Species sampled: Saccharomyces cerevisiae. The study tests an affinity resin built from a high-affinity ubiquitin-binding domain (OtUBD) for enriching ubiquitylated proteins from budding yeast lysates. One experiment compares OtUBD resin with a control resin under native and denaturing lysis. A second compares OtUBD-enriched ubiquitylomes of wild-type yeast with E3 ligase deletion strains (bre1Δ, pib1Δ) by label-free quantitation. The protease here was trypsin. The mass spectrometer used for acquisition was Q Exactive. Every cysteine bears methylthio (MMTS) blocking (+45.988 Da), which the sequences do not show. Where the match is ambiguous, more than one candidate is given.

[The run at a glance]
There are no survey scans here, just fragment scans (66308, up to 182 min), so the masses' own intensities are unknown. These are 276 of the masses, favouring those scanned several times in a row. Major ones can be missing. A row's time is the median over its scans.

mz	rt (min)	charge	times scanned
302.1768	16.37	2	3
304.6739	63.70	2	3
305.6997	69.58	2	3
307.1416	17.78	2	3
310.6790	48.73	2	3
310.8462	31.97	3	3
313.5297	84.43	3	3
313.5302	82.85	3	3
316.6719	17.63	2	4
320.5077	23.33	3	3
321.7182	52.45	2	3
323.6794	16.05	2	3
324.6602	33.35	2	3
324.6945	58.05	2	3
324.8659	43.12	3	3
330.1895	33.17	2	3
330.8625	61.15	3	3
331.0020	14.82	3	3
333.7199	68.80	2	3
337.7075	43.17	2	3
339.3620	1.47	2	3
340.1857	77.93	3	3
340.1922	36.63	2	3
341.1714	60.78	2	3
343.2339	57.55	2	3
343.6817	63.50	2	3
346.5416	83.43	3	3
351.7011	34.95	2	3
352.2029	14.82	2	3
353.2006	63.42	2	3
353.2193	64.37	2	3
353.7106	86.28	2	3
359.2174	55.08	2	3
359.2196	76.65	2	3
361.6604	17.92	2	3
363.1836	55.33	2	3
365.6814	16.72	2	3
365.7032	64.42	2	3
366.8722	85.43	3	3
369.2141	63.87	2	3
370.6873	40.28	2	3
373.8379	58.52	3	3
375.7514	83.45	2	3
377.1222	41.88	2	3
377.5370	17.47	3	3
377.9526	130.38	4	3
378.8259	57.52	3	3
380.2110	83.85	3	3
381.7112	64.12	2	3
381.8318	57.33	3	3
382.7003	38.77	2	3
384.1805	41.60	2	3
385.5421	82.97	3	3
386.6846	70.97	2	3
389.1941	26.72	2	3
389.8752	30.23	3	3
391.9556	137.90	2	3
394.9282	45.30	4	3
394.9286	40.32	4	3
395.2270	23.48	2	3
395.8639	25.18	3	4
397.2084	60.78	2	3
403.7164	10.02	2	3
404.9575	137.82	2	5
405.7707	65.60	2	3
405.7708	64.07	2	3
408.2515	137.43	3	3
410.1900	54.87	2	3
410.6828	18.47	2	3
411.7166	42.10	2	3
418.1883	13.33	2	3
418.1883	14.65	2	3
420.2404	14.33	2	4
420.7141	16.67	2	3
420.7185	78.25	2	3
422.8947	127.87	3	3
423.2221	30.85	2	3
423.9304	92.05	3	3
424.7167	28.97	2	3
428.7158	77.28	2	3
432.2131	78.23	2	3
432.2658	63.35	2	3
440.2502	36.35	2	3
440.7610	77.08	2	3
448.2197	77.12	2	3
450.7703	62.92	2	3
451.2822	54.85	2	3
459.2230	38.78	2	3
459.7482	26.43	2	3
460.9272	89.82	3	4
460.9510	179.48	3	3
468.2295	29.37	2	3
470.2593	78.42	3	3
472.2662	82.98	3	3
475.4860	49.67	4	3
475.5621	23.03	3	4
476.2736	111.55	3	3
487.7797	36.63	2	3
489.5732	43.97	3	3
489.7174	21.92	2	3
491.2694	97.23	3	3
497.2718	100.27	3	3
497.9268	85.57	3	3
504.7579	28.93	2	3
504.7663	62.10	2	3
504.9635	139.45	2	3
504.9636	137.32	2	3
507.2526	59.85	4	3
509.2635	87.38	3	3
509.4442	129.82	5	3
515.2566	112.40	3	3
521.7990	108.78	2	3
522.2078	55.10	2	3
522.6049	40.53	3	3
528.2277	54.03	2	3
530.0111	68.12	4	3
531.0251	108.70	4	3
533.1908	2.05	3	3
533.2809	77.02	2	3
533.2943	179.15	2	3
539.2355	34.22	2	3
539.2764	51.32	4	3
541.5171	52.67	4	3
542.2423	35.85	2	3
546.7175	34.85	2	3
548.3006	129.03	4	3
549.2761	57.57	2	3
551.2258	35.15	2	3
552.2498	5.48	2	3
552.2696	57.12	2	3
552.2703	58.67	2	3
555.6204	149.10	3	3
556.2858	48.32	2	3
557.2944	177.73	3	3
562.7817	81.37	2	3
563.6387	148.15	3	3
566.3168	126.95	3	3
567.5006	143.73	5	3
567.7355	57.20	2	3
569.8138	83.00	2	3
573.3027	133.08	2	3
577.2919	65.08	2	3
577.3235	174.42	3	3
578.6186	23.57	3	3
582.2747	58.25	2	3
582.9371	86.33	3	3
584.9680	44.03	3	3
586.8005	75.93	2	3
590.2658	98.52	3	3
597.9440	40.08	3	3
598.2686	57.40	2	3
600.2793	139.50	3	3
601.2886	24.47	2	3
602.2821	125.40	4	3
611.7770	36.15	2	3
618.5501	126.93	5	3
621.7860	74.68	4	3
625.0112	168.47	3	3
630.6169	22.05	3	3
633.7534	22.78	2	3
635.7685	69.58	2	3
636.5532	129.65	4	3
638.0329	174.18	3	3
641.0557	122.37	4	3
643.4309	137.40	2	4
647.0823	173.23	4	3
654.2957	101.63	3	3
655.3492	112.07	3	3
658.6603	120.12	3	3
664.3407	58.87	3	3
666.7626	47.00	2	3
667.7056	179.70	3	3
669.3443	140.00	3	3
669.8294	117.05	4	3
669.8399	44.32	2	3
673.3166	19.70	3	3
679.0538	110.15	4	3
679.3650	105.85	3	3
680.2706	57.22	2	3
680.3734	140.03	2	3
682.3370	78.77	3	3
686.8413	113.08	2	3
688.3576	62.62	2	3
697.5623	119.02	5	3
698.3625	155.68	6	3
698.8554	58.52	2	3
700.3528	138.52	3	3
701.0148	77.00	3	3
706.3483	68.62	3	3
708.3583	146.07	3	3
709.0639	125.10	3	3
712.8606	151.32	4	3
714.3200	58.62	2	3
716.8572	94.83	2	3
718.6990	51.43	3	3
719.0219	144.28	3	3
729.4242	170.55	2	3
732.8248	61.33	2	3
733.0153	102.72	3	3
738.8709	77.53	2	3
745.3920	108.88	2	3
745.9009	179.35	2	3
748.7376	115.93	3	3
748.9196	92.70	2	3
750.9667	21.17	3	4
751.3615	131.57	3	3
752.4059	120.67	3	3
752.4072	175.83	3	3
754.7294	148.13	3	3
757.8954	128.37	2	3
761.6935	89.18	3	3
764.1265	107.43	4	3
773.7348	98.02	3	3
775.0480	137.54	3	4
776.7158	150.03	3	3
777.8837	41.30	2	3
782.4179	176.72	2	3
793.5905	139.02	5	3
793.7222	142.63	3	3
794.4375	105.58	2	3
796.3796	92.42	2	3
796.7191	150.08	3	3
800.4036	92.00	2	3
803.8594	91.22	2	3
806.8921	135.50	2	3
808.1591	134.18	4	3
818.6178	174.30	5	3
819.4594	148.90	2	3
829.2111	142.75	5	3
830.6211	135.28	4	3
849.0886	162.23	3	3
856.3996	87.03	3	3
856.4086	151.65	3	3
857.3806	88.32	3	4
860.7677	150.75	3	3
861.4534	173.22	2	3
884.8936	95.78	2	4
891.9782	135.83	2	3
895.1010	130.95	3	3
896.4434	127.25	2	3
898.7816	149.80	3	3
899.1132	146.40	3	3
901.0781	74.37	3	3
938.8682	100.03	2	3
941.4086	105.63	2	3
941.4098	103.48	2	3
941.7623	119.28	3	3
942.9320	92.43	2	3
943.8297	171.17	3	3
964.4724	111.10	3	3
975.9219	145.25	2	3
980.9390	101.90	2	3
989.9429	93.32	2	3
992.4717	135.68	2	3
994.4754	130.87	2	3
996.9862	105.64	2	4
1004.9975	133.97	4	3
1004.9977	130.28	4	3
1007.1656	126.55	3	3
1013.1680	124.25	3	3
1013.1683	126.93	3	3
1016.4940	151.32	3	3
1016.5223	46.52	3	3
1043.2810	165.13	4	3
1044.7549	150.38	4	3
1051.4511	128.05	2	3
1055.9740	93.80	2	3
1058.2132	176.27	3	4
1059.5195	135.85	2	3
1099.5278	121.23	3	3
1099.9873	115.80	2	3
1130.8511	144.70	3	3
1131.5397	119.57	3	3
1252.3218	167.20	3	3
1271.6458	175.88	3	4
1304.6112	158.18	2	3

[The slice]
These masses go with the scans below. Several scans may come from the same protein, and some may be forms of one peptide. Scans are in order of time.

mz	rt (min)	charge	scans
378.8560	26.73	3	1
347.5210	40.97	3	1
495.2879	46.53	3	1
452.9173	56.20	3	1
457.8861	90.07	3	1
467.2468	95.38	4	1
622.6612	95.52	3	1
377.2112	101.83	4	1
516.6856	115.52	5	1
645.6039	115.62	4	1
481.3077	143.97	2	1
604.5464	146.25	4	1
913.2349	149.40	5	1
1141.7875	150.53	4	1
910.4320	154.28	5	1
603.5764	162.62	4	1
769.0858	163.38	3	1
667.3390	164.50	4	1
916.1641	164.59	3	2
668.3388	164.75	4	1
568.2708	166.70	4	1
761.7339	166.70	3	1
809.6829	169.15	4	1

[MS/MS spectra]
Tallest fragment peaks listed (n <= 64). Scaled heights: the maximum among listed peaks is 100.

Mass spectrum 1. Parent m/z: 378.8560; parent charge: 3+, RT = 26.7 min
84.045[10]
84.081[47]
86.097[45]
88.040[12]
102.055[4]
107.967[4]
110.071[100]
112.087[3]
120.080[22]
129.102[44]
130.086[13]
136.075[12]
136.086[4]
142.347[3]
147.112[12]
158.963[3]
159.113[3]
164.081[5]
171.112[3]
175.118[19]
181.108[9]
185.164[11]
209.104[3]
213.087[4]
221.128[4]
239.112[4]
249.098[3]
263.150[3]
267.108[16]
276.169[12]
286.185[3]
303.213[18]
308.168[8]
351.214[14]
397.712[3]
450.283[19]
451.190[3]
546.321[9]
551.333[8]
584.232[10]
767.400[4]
Peptide: HETTDTFKR (very strong)
Protein: Telomere length regulation protein ELG1 (ELG1, Q12050)
Matched peaks: Imm-E-H2O (84.045); Imm-K-NH3 (84.081); Imm-D (88.040); Imm-E (102.055); Imm-H (110.071); Imm-R-NH3 (112.087); Imm-F (120.080); y1 (175.118); a2 (239.112); b2-H2O (249.098); b2 (267.108); y4++ (276.169); y2-NH3 (286.185); y2 (303.213); y3 (450.283); b4-H2O (451.190); y4 (551.333); b5 (584.232); y6 (767.400)

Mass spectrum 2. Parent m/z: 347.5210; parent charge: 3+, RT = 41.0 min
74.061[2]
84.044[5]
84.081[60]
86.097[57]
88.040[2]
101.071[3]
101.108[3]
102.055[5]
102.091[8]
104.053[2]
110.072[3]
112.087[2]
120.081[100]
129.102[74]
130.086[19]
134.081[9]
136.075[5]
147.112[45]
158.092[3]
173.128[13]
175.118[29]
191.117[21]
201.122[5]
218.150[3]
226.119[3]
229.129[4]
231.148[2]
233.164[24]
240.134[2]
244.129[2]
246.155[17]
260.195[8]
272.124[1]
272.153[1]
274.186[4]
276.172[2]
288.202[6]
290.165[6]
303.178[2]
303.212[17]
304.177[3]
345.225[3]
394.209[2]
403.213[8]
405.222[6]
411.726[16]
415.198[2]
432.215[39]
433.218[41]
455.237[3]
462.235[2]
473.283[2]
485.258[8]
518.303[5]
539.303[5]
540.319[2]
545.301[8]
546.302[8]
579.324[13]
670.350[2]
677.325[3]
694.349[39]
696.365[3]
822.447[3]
Peptide: AFKDFEKR (very strong)
Protein: ATP-dependent RNA helicase SUB2 (SUB2, Q07478)
Matched peaks: Imm-E-H2O (84.044); Imm-K-NH3 (84.081); Imm-D (88.040); Imm-K (101.108); Imm-E (102.055); Imm-R-NH3 (112.087); Imm-F (120.081); y1-NH3 (158.092); y1 (175.118); a2 (191.117); y4++ (290.165); y2 (303.212); y6-NH3++ (403.213); y6++ (411.726); b4 (462.235); y7++ (485.258); y4 (579.324); y5-NH3 (677.325); y5 (694.349); y6 (822.447)

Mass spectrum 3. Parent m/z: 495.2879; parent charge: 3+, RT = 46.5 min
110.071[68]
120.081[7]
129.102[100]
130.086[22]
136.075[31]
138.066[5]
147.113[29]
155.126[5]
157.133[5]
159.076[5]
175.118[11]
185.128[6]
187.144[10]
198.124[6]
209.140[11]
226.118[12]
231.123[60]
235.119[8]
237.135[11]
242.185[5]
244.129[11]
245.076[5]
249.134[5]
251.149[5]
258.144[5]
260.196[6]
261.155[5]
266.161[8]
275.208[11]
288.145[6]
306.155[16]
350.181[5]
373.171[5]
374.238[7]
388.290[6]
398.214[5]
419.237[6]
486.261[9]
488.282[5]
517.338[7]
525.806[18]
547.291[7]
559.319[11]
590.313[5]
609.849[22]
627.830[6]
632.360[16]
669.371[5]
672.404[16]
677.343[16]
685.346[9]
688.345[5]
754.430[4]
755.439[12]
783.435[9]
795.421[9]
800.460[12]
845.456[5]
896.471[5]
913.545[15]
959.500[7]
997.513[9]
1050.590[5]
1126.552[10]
Peptide: KHPAHLQLANNLK (very strong)
Protein: Methionine--tRNA ligase, cytoplasmic (MES1, P00958)
Matched peaks: Imm-H (110.071); y1-H2O (129.102); y1-NH3 (130.086); y1 (147.113); y2-H2O (242.185); b2-NH3 (249.134); y2 (260.196); b2 (266.161); internal-HPA (306.155); y3 (374.238); b7-NH3++ (398.214); internal-PAHL (419.237); y4 (488.282); y9++ (525.806); b10-NH3++ (547.291); y5 (559.319); y11++ (609.849); b12++ (669.371); y6 (672.404); y7-NH3 (783.435); b7-NH3 (795.421); y7 (800.460); y8 (913.545)
Probably co-isolated: LDKETTYDEIKK, 3+, precursor 494.93. Ions: y2 (275.208); y3 (388.290); y5 (632.360); b6 (688.345); y7 (896.471); y8 (997.513)

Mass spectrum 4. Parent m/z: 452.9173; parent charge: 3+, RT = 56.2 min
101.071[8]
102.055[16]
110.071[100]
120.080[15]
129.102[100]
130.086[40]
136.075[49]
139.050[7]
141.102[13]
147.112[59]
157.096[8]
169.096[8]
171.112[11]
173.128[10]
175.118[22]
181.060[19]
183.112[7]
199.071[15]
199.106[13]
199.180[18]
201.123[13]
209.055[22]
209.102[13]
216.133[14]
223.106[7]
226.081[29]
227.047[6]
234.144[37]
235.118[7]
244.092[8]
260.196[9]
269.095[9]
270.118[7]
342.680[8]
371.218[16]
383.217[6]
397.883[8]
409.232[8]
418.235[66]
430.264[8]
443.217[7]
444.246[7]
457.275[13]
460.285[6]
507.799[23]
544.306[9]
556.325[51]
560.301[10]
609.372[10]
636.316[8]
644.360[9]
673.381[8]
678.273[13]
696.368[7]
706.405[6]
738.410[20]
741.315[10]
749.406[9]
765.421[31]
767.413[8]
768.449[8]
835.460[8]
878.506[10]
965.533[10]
Peptide: HPAHLQLAN[Deamidated]NLK (weak) / HPAHLQLANN[Deamidated]LK (weak)
These differ only in where the modification sits.
Protein: Methionine--tRNA ligase, cytoplasmic (MES1, P00958)
Matched peaks for the first candidate: Imm-Q (101.071); Imm-H (110.071); y1-H2O (129.102); y1-NH3 (130.086); y1 (147.112); b2 (235.118); y2 (260.196); b6++ (342.680); b4 (443.217); y5 (560.301); y6 (673.381)

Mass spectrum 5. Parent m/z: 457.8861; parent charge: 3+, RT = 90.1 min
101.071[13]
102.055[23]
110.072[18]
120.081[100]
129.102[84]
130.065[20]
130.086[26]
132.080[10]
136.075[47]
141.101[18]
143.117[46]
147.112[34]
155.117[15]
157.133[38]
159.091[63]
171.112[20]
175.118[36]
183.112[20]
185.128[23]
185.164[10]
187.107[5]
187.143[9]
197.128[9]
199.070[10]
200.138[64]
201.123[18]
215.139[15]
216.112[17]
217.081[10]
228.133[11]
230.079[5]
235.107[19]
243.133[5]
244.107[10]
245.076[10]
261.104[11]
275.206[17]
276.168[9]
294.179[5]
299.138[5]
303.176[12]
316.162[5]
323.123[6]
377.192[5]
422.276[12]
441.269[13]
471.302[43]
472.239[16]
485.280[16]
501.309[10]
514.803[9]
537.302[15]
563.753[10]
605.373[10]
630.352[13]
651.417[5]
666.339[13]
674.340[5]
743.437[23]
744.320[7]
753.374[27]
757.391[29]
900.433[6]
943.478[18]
Peptide: NIEDFSEDFKK (very strong)
Protein: Protein MGA2 (MGA2, P40578)
Matched peaks: Imm-E (102.055); Imm-F (120.081); y1-H2O (129.102); y1-NH3 (130.086); y1 (147.112); a2 (200.138); b2 (228.133); y2 (275.206); y6++ (377.192); y3 (422.276); y4 (537.302); y9-H2O++ (563.753); y5 (666.339); y6 (753.374); y7 (900.433)

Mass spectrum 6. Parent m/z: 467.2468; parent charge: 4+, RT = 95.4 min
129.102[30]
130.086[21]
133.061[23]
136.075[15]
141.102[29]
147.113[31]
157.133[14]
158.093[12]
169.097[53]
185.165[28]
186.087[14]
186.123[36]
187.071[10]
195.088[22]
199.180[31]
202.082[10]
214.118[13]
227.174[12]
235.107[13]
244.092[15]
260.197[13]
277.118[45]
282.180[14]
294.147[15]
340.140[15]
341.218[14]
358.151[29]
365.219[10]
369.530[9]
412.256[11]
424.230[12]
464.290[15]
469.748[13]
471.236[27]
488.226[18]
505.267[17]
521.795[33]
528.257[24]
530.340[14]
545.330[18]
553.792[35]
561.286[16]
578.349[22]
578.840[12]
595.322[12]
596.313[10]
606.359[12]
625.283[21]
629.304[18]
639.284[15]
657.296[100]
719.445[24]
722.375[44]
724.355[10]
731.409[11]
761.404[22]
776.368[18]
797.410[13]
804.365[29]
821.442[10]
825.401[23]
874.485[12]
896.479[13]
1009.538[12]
Peptide: LLNASNFPAITVHGHM[Oxidation]K (very strong)
Protein: ATP-dependent RNA helicase SUB2 (SUB2, Q07478)
Matched peaks: y1-H2O (129.102); y1-NH3 (130.086); y1 (147.113); a2 (199.180); b2 (227.174); y2-NH3 (277.118); internal-PAI (282.180); y2 (294.147); b3 (341.218); y10+++ (369.530); b4 (412.256); y4-CH4SO (424.230); y8++ (469.748); y4 (488.226); y9++ (505.267); y10-CH4SO++ (521.795); y10++ (553.792); y5-CH4SO (561.286); b6-H2O (595.322); b6-NH3 (596.313); y5 (625.283); y6 (724.355); y7-CH4SO (761.404); y7 (825.401); y8-CH4SO (874.485); y9 (1009.538)

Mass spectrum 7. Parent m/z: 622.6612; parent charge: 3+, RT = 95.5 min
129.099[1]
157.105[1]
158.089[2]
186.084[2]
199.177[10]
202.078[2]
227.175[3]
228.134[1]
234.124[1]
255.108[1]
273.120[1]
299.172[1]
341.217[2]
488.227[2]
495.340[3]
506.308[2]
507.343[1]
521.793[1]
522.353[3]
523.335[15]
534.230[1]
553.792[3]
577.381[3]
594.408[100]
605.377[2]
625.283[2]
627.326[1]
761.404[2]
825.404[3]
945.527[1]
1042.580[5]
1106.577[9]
The same neutral mass as scan 6, in a different charge state and at about the same time. Recurring here: scan 6's b2, b3, y4, y5, y7 and y10++.
Peptide: LLNASNFPAITVHGHM[Oxidation]K (strong)
Protein: ATP-dependent RNA helicase SUB2 (SUB2, Q07478)
Matched peaks: b2 (227.175); b3 (341.217); y4 (488.227); y10-CH4SO++ (521.793); y10++ (553.792); y5 (625.283); y11++ (627.326); y7-CH4SO (761.404); y7 (825.404); y9-CH4SO (945.527); y10-CH4SO (1042.580); y10 (1106.577)

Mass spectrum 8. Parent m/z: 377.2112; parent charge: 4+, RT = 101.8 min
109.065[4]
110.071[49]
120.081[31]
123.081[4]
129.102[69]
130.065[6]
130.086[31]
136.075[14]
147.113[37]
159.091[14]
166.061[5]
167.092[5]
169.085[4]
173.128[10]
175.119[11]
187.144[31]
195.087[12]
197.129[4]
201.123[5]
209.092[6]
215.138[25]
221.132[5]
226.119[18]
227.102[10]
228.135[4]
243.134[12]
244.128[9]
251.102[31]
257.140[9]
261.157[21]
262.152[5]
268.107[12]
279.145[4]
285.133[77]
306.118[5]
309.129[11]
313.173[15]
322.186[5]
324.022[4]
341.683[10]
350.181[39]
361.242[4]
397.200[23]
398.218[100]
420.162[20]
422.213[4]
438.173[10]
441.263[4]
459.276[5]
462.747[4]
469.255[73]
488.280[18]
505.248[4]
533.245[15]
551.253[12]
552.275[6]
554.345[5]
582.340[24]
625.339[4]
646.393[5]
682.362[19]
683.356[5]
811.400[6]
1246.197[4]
Peptide: FHLAILEGHNINK (very strong)
Protein: Methionine--tRNA ligase, cytoplasmic (MES1, P00958)
Matched peaks: Imm-H (110.071); Imm-F (120.081); y1-H2O (129.102); y1-NH3 (130.086); y1 (147.113); internal-GH-CO (167.092); internal-GH (195.087); internal-LE-CO (215.138); internal-NI (228.135); internal-LE (243.134); y2-NH3 (244.128); a2 (257.140); y2 (261.157); b2 (285.133); internal-GHN (309.129); y5++ (313.173); internal-HLA (322.186); y6++ (341.683); y7-H2O++ (397.200); b3 (398.218); internal-GHNI (422.213); internal-EGHN (438.173); a4 (441.263); y8++ (462.747); b4 (469.255); y4 (488.280); a5 (554.345); b5 (582.340); y5 (625.339); y6 (682.362); y7 (811.400)

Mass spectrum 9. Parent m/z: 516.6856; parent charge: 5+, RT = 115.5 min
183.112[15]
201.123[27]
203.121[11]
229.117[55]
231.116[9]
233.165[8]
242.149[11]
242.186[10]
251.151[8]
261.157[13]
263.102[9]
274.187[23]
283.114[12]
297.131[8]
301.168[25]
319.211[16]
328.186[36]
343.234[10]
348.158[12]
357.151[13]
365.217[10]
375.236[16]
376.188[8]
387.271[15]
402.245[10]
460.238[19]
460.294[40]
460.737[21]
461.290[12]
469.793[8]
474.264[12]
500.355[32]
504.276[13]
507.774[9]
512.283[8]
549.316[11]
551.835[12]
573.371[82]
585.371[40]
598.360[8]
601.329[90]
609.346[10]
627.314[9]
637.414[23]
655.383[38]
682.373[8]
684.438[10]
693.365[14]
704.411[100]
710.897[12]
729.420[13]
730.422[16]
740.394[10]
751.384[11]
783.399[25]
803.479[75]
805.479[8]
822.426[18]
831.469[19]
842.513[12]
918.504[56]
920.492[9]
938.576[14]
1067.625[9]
Peptide: KGSYVGIHSTGFKDFLLKPELSR (strong)
Protein: ATP-dependent RNA helicase SUB2 (SUB2, Q07478)
Matched peaks: y5++ (301.168); y6++ (365.217); y3 (375.236); y8-NH3++ (469.793); y4 (504.276); y9++ (551.835); y5 (601.329); y10++ (609.346); y18+++ (682.373); y6 (729.420); y7 (842.513); y8-NH3 (938.576)

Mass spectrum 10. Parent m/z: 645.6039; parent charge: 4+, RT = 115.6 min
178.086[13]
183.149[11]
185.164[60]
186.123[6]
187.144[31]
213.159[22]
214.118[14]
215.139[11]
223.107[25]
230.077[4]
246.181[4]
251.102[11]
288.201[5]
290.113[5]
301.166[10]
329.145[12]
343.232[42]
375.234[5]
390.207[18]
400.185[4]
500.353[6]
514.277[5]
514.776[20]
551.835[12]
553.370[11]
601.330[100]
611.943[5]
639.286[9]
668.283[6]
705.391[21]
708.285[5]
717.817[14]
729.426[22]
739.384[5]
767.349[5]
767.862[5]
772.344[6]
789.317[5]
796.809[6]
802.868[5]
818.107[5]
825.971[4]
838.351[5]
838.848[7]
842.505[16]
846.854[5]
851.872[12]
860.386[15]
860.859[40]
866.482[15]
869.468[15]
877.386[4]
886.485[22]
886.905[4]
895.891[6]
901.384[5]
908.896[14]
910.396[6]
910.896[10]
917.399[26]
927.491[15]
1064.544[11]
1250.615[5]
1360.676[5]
The same neutral mass as scan 9, in a different charge state and at about the same time. Recurring here: that scan's y3, y5, y5++, y6, y7 and y9++.
Peptide: KGSYVGIHSTGFKDFLLKPELSR (strong)
Protein: ATP-dependent RNA helicase SUB2 (SUB2, Q07478)
Matched peaks: b2 (186.123); y5++ (301.166); y3 (375.234); y9++ (551.835); y5 (601.330); b7 (705.391); y6 (729.426); b14++ (739.384); y14++ (825.971); y7 (842.505)

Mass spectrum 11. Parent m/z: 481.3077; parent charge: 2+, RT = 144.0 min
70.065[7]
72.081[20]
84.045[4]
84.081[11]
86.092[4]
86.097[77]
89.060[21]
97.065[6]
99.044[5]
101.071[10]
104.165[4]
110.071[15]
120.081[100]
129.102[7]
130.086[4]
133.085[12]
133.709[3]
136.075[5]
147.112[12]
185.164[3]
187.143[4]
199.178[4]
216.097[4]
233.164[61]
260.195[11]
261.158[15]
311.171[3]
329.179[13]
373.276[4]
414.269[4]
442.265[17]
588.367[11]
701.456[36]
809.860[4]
Peptide: FLLSQLIK (very strong)
Protein: PAN2-PAN3 deadenylation complex catalytic subunit PAN2 (PAN2, P53010)
Matched peaks: Imm-Q-NH3 (84.045); Imm-K-NH3 (84.081); Imm-L/I (86.097); Imm-Q (101.071); Imm-F (120.081); y1-H2O (129.102); y1-NH3 (130.086); y1 (147.112); internal-SQ (216.097); a2 (233.164); y2 (260.195); b2 (261.158); internal-LSQ-H2O (311.171); internal-LSQ (329.179); y3 (373.276); internal-LLSQ (442.265); y5 (588.367); y6 (701.456)

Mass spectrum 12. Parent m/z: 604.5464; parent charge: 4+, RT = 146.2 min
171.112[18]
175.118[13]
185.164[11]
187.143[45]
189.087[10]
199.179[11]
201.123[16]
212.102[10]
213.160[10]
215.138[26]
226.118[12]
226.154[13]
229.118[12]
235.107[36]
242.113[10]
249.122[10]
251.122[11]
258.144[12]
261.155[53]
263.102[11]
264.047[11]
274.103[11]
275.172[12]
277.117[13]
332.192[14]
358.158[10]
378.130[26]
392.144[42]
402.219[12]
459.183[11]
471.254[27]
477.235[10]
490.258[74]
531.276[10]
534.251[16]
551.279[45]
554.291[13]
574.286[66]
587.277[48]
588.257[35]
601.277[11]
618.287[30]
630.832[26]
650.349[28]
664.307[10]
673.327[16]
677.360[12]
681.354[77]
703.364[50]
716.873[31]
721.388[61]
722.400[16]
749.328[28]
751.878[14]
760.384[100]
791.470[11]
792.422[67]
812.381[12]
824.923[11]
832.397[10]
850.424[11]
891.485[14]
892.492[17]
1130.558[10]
Peptide: DKQVM[Oxidation]MFSATLSQEIRPICR (strong)
Protein: ATP-dependent RNA helicase SUB2 (SUB2, Q07478)
Matched peaks: y1 (175.118); b2-H2O (226.118); y6++ (402.219); b4 (471.254); y4 (534.251); b5-CH4SO (554.291); y9++ (574.286); b5 (618.287); y10++ (630.832); y5-NH3 (673.327); y11++ (681.354); y12++ (716.873); b6 (749.328); y13-NH3++ (751.878); y13++ (760.384); y14-H2O++ (824.923); b7-CH4SO (832.397)

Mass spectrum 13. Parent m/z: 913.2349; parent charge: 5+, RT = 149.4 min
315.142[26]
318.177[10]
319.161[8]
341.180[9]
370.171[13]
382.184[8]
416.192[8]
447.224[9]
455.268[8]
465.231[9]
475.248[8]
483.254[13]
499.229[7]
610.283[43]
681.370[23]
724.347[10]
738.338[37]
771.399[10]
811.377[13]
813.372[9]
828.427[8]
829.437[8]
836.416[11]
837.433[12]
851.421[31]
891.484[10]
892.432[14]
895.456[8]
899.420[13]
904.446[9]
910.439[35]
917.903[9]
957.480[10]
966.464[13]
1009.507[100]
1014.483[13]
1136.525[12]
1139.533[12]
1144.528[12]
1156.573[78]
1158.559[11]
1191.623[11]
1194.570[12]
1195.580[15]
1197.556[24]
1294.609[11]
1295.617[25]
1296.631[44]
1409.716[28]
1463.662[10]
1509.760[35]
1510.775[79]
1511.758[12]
Peptide: DNVPFHTVVFPGSQLGTEENWTM[Oxidation]LHHLNTTEYLQYENGK (strong)
Protein: Methionine--tRNA ligase, cytoplasmic (MES1, P00958)
Matched peaks: y3 (318.177); internal-PGSQ (370.171); internal-PFH (382.184); y4 (447.224); internal-PGSQL (483.254); y8-NH3++ (499.229); y5 (610.283); internal-PFHTVV (681.370); y6 (738.338); b7 (811.377); y7 (851.421); b8-H2O (892.432); b8 (910.439); b9 (1009.507); y8 (1014.483); b10-NH3 (1139.533); b10 (1156.573); y19++ (1197.556)

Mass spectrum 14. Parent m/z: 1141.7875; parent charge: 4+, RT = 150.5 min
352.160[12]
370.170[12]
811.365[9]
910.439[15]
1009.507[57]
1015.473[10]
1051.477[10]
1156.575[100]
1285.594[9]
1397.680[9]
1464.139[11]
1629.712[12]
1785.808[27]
Peptide: DNVPFHTVVFPGSQLGTEENWTM[Oxidation]LHHLNTTEYLQYEN[Deamidated]GK with an M+1 precursor (weak)
Protein: Methionine--tRNA ligase, cytoplasmic (MES1, P00958), if the peptide is right
Matched peaks: y6++ (370.170); b7 (811.365); b8 (910.439); b9 (1009.507); y8 (1015.473); b10 (1156.575); b13 (1397.680)

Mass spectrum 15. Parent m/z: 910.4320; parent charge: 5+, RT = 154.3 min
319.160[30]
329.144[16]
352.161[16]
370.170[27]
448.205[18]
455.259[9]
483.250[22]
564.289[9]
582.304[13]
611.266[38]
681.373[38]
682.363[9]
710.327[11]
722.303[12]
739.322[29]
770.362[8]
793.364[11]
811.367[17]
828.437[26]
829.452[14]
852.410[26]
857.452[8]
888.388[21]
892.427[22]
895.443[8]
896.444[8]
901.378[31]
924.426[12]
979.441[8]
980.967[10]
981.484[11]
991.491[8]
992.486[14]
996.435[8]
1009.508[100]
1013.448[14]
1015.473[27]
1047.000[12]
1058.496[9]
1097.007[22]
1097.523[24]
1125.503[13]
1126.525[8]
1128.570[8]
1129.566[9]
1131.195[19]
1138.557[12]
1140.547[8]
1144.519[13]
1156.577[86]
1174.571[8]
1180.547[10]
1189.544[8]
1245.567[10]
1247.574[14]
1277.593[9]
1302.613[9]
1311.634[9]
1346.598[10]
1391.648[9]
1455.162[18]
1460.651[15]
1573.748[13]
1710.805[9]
Peptide: DNVPFHTVVFPGSQLGTEENWTMLHHLNTTEYLQYEN[Deamidated]GK with an M+1 precursor (strong)
Protein: Methionine--tRNA ligase, cytoplasmic (MES1, P00958)
Matched peaks: y3 (319.160); b3 (329.144); y6++ (370.170); y4 (448.205); internal-PFHTV (582.304); y5 (611.266); internal-PFHTVV (681.373); b6 (710.327); y6-NH3 (722.303); y6 (739.322); b7-H2O (793.364); b7 (811.367); y7 (852.410); b8-H2O (892.427); y15++ (924.426); y16++ (980.967); b9-H2O (991.491); b9-NH3 (992.486); b9 (1009.508); y8 (1015.473); y18++ (1097.007); y9-H2O (1126.525); y29+++ (1131.195); b10-H2O (1138.557); y9 (1144.519); b10 (1156.577); y10 (1245.567); y21-H2O++ (1302.613); y11 (1346.598); y24++ (1455.162); y12 (1460.651); y13 (1573.748); y14 (1710.805)

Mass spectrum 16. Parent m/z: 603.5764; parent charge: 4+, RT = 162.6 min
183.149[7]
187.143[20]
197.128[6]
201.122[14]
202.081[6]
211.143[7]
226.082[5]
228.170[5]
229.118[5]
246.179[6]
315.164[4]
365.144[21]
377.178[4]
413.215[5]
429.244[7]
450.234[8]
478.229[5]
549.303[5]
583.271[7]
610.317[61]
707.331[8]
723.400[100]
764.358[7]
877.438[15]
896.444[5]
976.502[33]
Peptide: KVSNYDGLVKDINEILSNYVK (strong)
Protein: Methionine--tRNA ligase, cytoplasmic (MES1, P00958)
Matched peaks: internal-LS (201.122); internal-SN (202.081); b2-NH3 (211.143); b2 (228.170); internal-DI (229.118); y2 (246.179); internal-LSN (315.164); internal-SNY (365.144); internal-NYV (377.178); b4 (429.244); internal-LSNY (478.229); y5 (610.317); b6 (707.331); y6 (723.400); b7 (764.358); b8 (877.438); b9 (976.502)

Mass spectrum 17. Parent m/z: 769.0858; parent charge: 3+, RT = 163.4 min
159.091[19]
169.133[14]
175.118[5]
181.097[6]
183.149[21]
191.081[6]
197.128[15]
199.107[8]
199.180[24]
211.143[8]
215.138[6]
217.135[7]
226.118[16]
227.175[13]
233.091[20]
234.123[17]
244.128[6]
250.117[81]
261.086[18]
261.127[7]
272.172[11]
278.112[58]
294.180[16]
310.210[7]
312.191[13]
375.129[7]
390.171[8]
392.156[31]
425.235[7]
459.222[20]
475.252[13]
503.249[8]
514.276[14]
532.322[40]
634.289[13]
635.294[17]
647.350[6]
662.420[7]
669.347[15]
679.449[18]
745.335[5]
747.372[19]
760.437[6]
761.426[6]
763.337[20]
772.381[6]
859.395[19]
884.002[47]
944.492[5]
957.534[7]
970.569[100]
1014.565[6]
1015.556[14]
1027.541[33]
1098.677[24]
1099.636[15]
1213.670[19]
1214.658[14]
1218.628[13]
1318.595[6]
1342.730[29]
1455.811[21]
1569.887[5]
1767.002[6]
Peptide: NYNFPTLLEDKPILDFLPR (strong)
Protein: GTPase-interacting component 2 (GIC2, Q06648)
Matched peaks: y1 (175.118); internal-PT-H2O (181.097); internal-PI-CO (183.149); internal-TL-H2O (197.128); internal-PT (199.107); internal-LL-CO (199.180); internal-PI (211.143); internal-TL (215.138); internal-LL (227.175); internal-DK (244.128); a2 (250.117); b2-NH3 (261.086); y2 (272.172); b2 (278.112); internal-PTL-H2O (294.180); internal-PTL (312.191); b3-NH3 (375.129); b3 (392.156); y4 (532.322); y5 (647.350); internal-PTLLED (669.347); y6 (760.437); y15++ (884.002); y16++ (957.534); y8 (970.569); y17++ (1014.565); y9 (1098.677); y11 (1342.730); y12 (1455.811); y15 (1767.002)

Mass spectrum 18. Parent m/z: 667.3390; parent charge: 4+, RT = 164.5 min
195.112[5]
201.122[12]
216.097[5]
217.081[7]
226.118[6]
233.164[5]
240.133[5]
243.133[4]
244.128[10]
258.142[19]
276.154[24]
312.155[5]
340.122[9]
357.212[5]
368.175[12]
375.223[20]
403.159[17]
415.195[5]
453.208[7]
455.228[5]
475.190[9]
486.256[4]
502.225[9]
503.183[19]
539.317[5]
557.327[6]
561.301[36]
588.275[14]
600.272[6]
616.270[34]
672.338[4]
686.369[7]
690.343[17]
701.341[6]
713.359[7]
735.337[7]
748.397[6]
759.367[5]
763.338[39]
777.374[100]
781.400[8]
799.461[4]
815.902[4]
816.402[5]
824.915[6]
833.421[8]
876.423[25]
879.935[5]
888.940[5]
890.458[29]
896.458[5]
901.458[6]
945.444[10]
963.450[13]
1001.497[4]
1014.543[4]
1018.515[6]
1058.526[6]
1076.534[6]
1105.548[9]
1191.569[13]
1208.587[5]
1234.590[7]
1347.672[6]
Peptide: YSDHIFLSLDKLESQISEWVEK (very strong)
Protein: Methionine--tRNA ligase, cytoplasmic (MES1, P00958)
Matched peaks: internal-LS (201.122); internal-SQ (216.097); internal-ES (217.081); internal-LE (243.133); internal-DK (244.128); y2-H2O (258.142); y2 (276.154); internal-SDH (340.122); y3-H2O (357.212); y3 (375.223); internal-SEW (403.159); internal-EWV (415.195); internal-SDHI (453.208); a4 (475.190); internal-DKLE (486.256); internal-SEWV (502.225); b4 (503.183); y4 (561.301); a5 (588.275); b5 (616.270); y5-H2O (672.338); y5 (690.343); y6-H2O (759.367); b6 (763.338); y6 (777.374); b13++ (781.400); b14-H2O++ (815.902); b14-NH3++ (816.402); b14++ (824.915); b7 (876.423); b15-H2O++ (879.935); b15++ (888.940); y7 (890.458); b8-H2O (945.444); b8 (963.450); y8-NH3 (1001.497); y8 (1018.515); b9-H2O (1058.526); b9 (1076.534); y9 (1105.548); b10 (1191.569); y10 (1234.590); y11 (1347.672)

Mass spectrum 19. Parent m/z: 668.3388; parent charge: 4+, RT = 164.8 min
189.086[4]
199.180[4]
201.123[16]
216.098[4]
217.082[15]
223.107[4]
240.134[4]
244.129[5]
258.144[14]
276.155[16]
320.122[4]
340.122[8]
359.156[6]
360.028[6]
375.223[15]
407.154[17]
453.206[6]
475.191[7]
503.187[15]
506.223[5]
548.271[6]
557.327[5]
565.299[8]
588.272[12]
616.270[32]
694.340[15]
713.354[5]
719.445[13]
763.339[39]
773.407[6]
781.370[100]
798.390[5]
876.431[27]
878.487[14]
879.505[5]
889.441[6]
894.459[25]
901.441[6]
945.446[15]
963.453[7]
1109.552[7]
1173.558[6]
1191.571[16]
Compared with scan 18, the neutral mass is about 4.00 Da heavier. The peaks in common include scan 18's b4, b5, b6, b7, b8, b10, y2 and y3. Moved by the same mass: that scan's y4 to 565.299, y5 to 694.340, y6 to 781.370, y7 to 894.459, y9 to 1109.552.
Peptide: YSDHIFLSLDKLESQISEW[Trp->Kynurenin]VEK (strong)
Protein: Methionine--tRNA ligase, cytoplasmic (MES1, P00958)
Matched peaks: internal-ES-CO (189.086); internal-LS (201.123); internal-SQ (216.098); internal-ES (217.082); a2 (223.107); internal-DK (244.129); y2-H2O (258.144); y2 (276.155); internal-EW[Trp->Kynurenin] (320.122); internal-SDH (340.122); y3 (375.223); internal-SEW[Trp->Kynurenin] (407.154); internal-SDHI (453.206); a4 (475.191); b4 (503.187); internal-SEW[Trp->Kynurenin]V (506.223); y4-NH3 (548.271); y4 (565.299); a5 (588.272); b5 (616.270); y5 (694.340); b6 (763.339); y6 (781.370); b7 (876.431); y15-NH3++ (889.441); y7 (894.459); b8-H2O (945.446); b8 (963.453); y9 (1109.552); b10-H2O (1173.558); b10 (1191.571)

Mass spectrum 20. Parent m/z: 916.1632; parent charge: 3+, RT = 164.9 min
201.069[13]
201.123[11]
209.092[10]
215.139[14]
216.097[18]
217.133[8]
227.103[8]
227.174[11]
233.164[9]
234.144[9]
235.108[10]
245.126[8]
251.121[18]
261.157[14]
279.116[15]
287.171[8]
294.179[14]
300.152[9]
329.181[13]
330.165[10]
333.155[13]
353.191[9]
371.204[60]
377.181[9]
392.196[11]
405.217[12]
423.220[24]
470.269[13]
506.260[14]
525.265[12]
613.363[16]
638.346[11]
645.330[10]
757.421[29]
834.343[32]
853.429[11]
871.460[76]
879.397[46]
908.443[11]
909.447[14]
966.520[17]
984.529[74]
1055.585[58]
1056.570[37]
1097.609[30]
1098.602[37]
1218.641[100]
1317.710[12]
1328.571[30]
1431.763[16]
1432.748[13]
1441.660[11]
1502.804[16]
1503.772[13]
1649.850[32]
Peptide: EPLTTTDLILFANVYALNSSLVHSK (very strong)
Protein: Methionine--tRNA ligase, cytoplasmic (MES1, P00958)
Matched peaks: internal-SL (201.123); b2-H2O (209.092); internal-LT (215.139); b2 (227.103); internal-LI (227.174); internal-LF-CO (233.164); y2 (234.144); internal-YA (235.108); internal-LF (261.157); internal-TDL (330.165); internal-FAN (333.155); y3-H2O (353.191); y3 (371.204); internal-NVY (377.181); b4-H2O (423.220); y4 (470.269); y7 (757.421); b8-H2O (853.429); y8 (871.460); b9-H2O (966.520); b9 (984.529); y10 (1055.585); b10 (1097.609); y11 (1218.641); y12 (1317.710); y13 (1431.763); y14 (1502.804); y15 (1649.850)

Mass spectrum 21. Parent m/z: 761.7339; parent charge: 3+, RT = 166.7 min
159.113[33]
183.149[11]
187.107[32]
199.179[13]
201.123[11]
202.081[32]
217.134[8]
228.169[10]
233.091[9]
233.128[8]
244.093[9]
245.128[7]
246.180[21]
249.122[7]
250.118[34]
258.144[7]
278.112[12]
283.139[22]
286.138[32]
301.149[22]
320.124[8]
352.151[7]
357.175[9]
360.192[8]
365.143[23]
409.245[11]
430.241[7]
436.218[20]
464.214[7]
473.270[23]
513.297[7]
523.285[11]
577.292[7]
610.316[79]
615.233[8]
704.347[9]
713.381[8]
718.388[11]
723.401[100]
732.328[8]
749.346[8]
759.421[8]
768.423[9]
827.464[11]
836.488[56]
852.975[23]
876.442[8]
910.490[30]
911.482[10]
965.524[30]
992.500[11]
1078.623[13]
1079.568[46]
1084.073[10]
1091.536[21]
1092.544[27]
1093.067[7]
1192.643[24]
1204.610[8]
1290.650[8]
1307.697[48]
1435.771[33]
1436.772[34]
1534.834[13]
Relative to scan 16, the neutral mass is about 128.10 Da lighter. Recurring here: scan 16's y2, y5 and y6. Shifted by that mass: scan 16's b4 to 301.149 (b3 here), b8 to 749.346 (b7 here).
Peptide: VSNYDGLVKDINEILSNYVK (very strong)
Protein: Methionine--tRNA ligase, cytoplasmic (MES1, P00958)
Matched peaks: a2 (159.113); b2 (187.107); internal-LS (201.123); internal-SN (202.081); y2-H2O (228.169); internal-NE (244.093); y2 (246.180); internal-NY-CO (250.118); internal-NY (278.112); b3-H2O (283.139); internal-DGL (286.138); b3 (301.149); internal-INE (357.175); internal-SNY (365.143); y3 (409.245); a4 (436.218); b4 (464.214); y4 (523.285); y5 (610.316); y12++ (718.388); y6 (723.401); b7 (749.346); y13-NH3++ (759.421); y7 (836.488); y15++ (852.975); y16++ (910.490); y8 (965.524); y9 (1079.568); b10 (1091.536); y19++ (1092.544); y10 (1192.643); b11 (1204.610); y11-NH3 (1290.650); y12 (1435.771); y12 isotope (1436.772); y13 (1534.834)

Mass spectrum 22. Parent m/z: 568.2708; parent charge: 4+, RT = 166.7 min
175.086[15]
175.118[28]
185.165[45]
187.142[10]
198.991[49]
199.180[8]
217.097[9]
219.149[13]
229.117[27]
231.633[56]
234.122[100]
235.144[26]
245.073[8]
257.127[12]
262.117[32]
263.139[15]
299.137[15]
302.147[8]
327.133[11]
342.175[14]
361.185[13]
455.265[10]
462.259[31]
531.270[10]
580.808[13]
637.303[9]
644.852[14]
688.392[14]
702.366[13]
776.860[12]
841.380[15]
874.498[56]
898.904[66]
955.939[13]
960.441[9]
Peptide: NFVIDECDKVLEELDMRR (very strong)
Protein: ATP-dependent RNA helicase SUB2 (SUB2, Q07478)
Matched peaks: y1 (175.118); internal-ID (229.117); y3++ (231.633); a2 (234.122); b2 (262.117); b3 (361.185); y3 (462.259); y8++ (531.270); y9++ (580.808); y15+++ (637.303); y10++ (644.852); y11++ (702.366); y12++ (776.860); y13++ (841.380); y14++ (898.904)

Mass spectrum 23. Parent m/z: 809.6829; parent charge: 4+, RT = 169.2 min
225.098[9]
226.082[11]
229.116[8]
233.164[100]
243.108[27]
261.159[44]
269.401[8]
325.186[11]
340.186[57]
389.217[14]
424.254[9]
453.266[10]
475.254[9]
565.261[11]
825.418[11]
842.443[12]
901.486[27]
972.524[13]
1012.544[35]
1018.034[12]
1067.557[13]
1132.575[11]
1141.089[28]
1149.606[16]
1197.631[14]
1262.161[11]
Peptide: FLQNPLEIFVDDEAKLTLHGLQQYYIK (strong)
Protein: ATP-dependent RNA helicase SUB2 (SUB2, Q07478)
Matched peaks: a2 (233.164); internal-QN (243.108); b2 (261.159); internal-NPL (325.186); internal-PLE (340.186); b3 (389.217); internal-PLEI (453.266); internal-IFVD (475.254); b7-NH3 (825.418); b7 (842.443); y8 (1012.544); y17++ (1018.034); y18++ (1067.557); y9-NH3 (1132.575); b20++ (1141.089); y9 (1149.606); b21++ (1197.631); y21++ (1262.161)

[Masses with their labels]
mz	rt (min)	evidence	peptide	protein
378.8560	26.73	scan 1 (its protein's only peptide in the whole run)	HETTDTFKR	ELG1 (rests on one peptide)
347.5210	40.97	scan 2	AFKDFEKR	SUB2
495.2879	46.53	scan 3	KHPAHLQLANNLK	MES1
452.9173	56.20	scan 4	HPAHLQLAN[Deamidated]NLK (site uncertain)	MES1
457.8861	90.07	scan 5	NIEDFSEDFKK	MGA2
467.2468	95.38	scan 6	LLNASNFPAITVHGHM[Oxidation]K	SUB2
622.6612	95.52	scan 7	LLNASNFPAITVHGHM[Oxidation]K	SUB2
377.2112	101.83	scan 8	FHLAILEGHNINK	MES1
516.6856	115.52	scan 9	KGSYVGIHSTGFKDFLLKPELSR	SUB2
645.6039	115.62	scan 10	KGSYVGIHSTGFKDFLLKPELSR	SUB2
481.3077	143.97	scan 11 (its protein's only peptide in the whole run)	FLLSQLIK	PAN2 (rests on one peptide)
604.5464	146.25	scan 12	DKQVM[Oxidation]MFSATLSQEIRPICR	SUB2
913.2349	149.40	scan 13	DNVPFHTVVFPGSQLGTEENWTM[Oxidation]LHHLNTTEYLQYENGK	MES1
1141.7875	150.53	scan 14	DNVPFHTVVFPGSQLGTEENWTM[Oxidation]LHHLNTTEYLQYEN[Deamidated]GK with an M+1 precursor (uncertain)	MES1, if the peptide is right
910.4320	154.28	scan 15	DNVPFHTVVFPGSQLGTEENWTMLHHLNTTEYLQYEN[Deamidated]GK with an M+1 precursor	MES1
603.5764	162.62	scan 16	KVSNYDGLVKDINEILSNYVK	MES1
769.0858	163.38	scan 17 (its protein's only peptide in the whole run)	NYNFPTLLEDKPILDFLPR	GIC2 (rests on one peptide)
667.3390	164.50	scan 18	YSDHIFLSLDKLESQISEWVEK	MES1
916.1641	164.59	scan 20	EPLTTTDLILFANVYALNSSLVHSK	MES1
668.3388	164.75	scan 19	YSDHIFLSLDKLESQISEW[Trp->Kynurenin]VEK	MES1
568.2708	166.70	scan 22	NFVIDECDKVLEELDMRR	SUB2
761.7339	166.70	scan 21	VSNYDGLVKDINEILSNYVK	MES1
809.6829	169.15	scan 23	FLQNPLEIFVDDEAKLTLHGLQQYYIK	SUB2

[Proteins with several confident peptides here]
- Scans 2, 6, 7, 9, 10, 12, 22 and 23: 6 peptides of ATP-dependent RNA helicase SUB2 (SUB2, Q07478). These scans cover residues 53-75, 211-228, 240-259, 261-287, 325-341 and 351-358 of its 446 residues.
- Scans 3, 4, 8, 13, 15, 16, 18, 19, 20 and 21: 8 peptides of Methionine--tRNA ligase, cytoplasmic (MES1, P00958). These scans cover residues 12-24, 118-142, 378-399, 487-525, 608-628 and 714-726 of its 751 residues. Scan 14 may belong here too.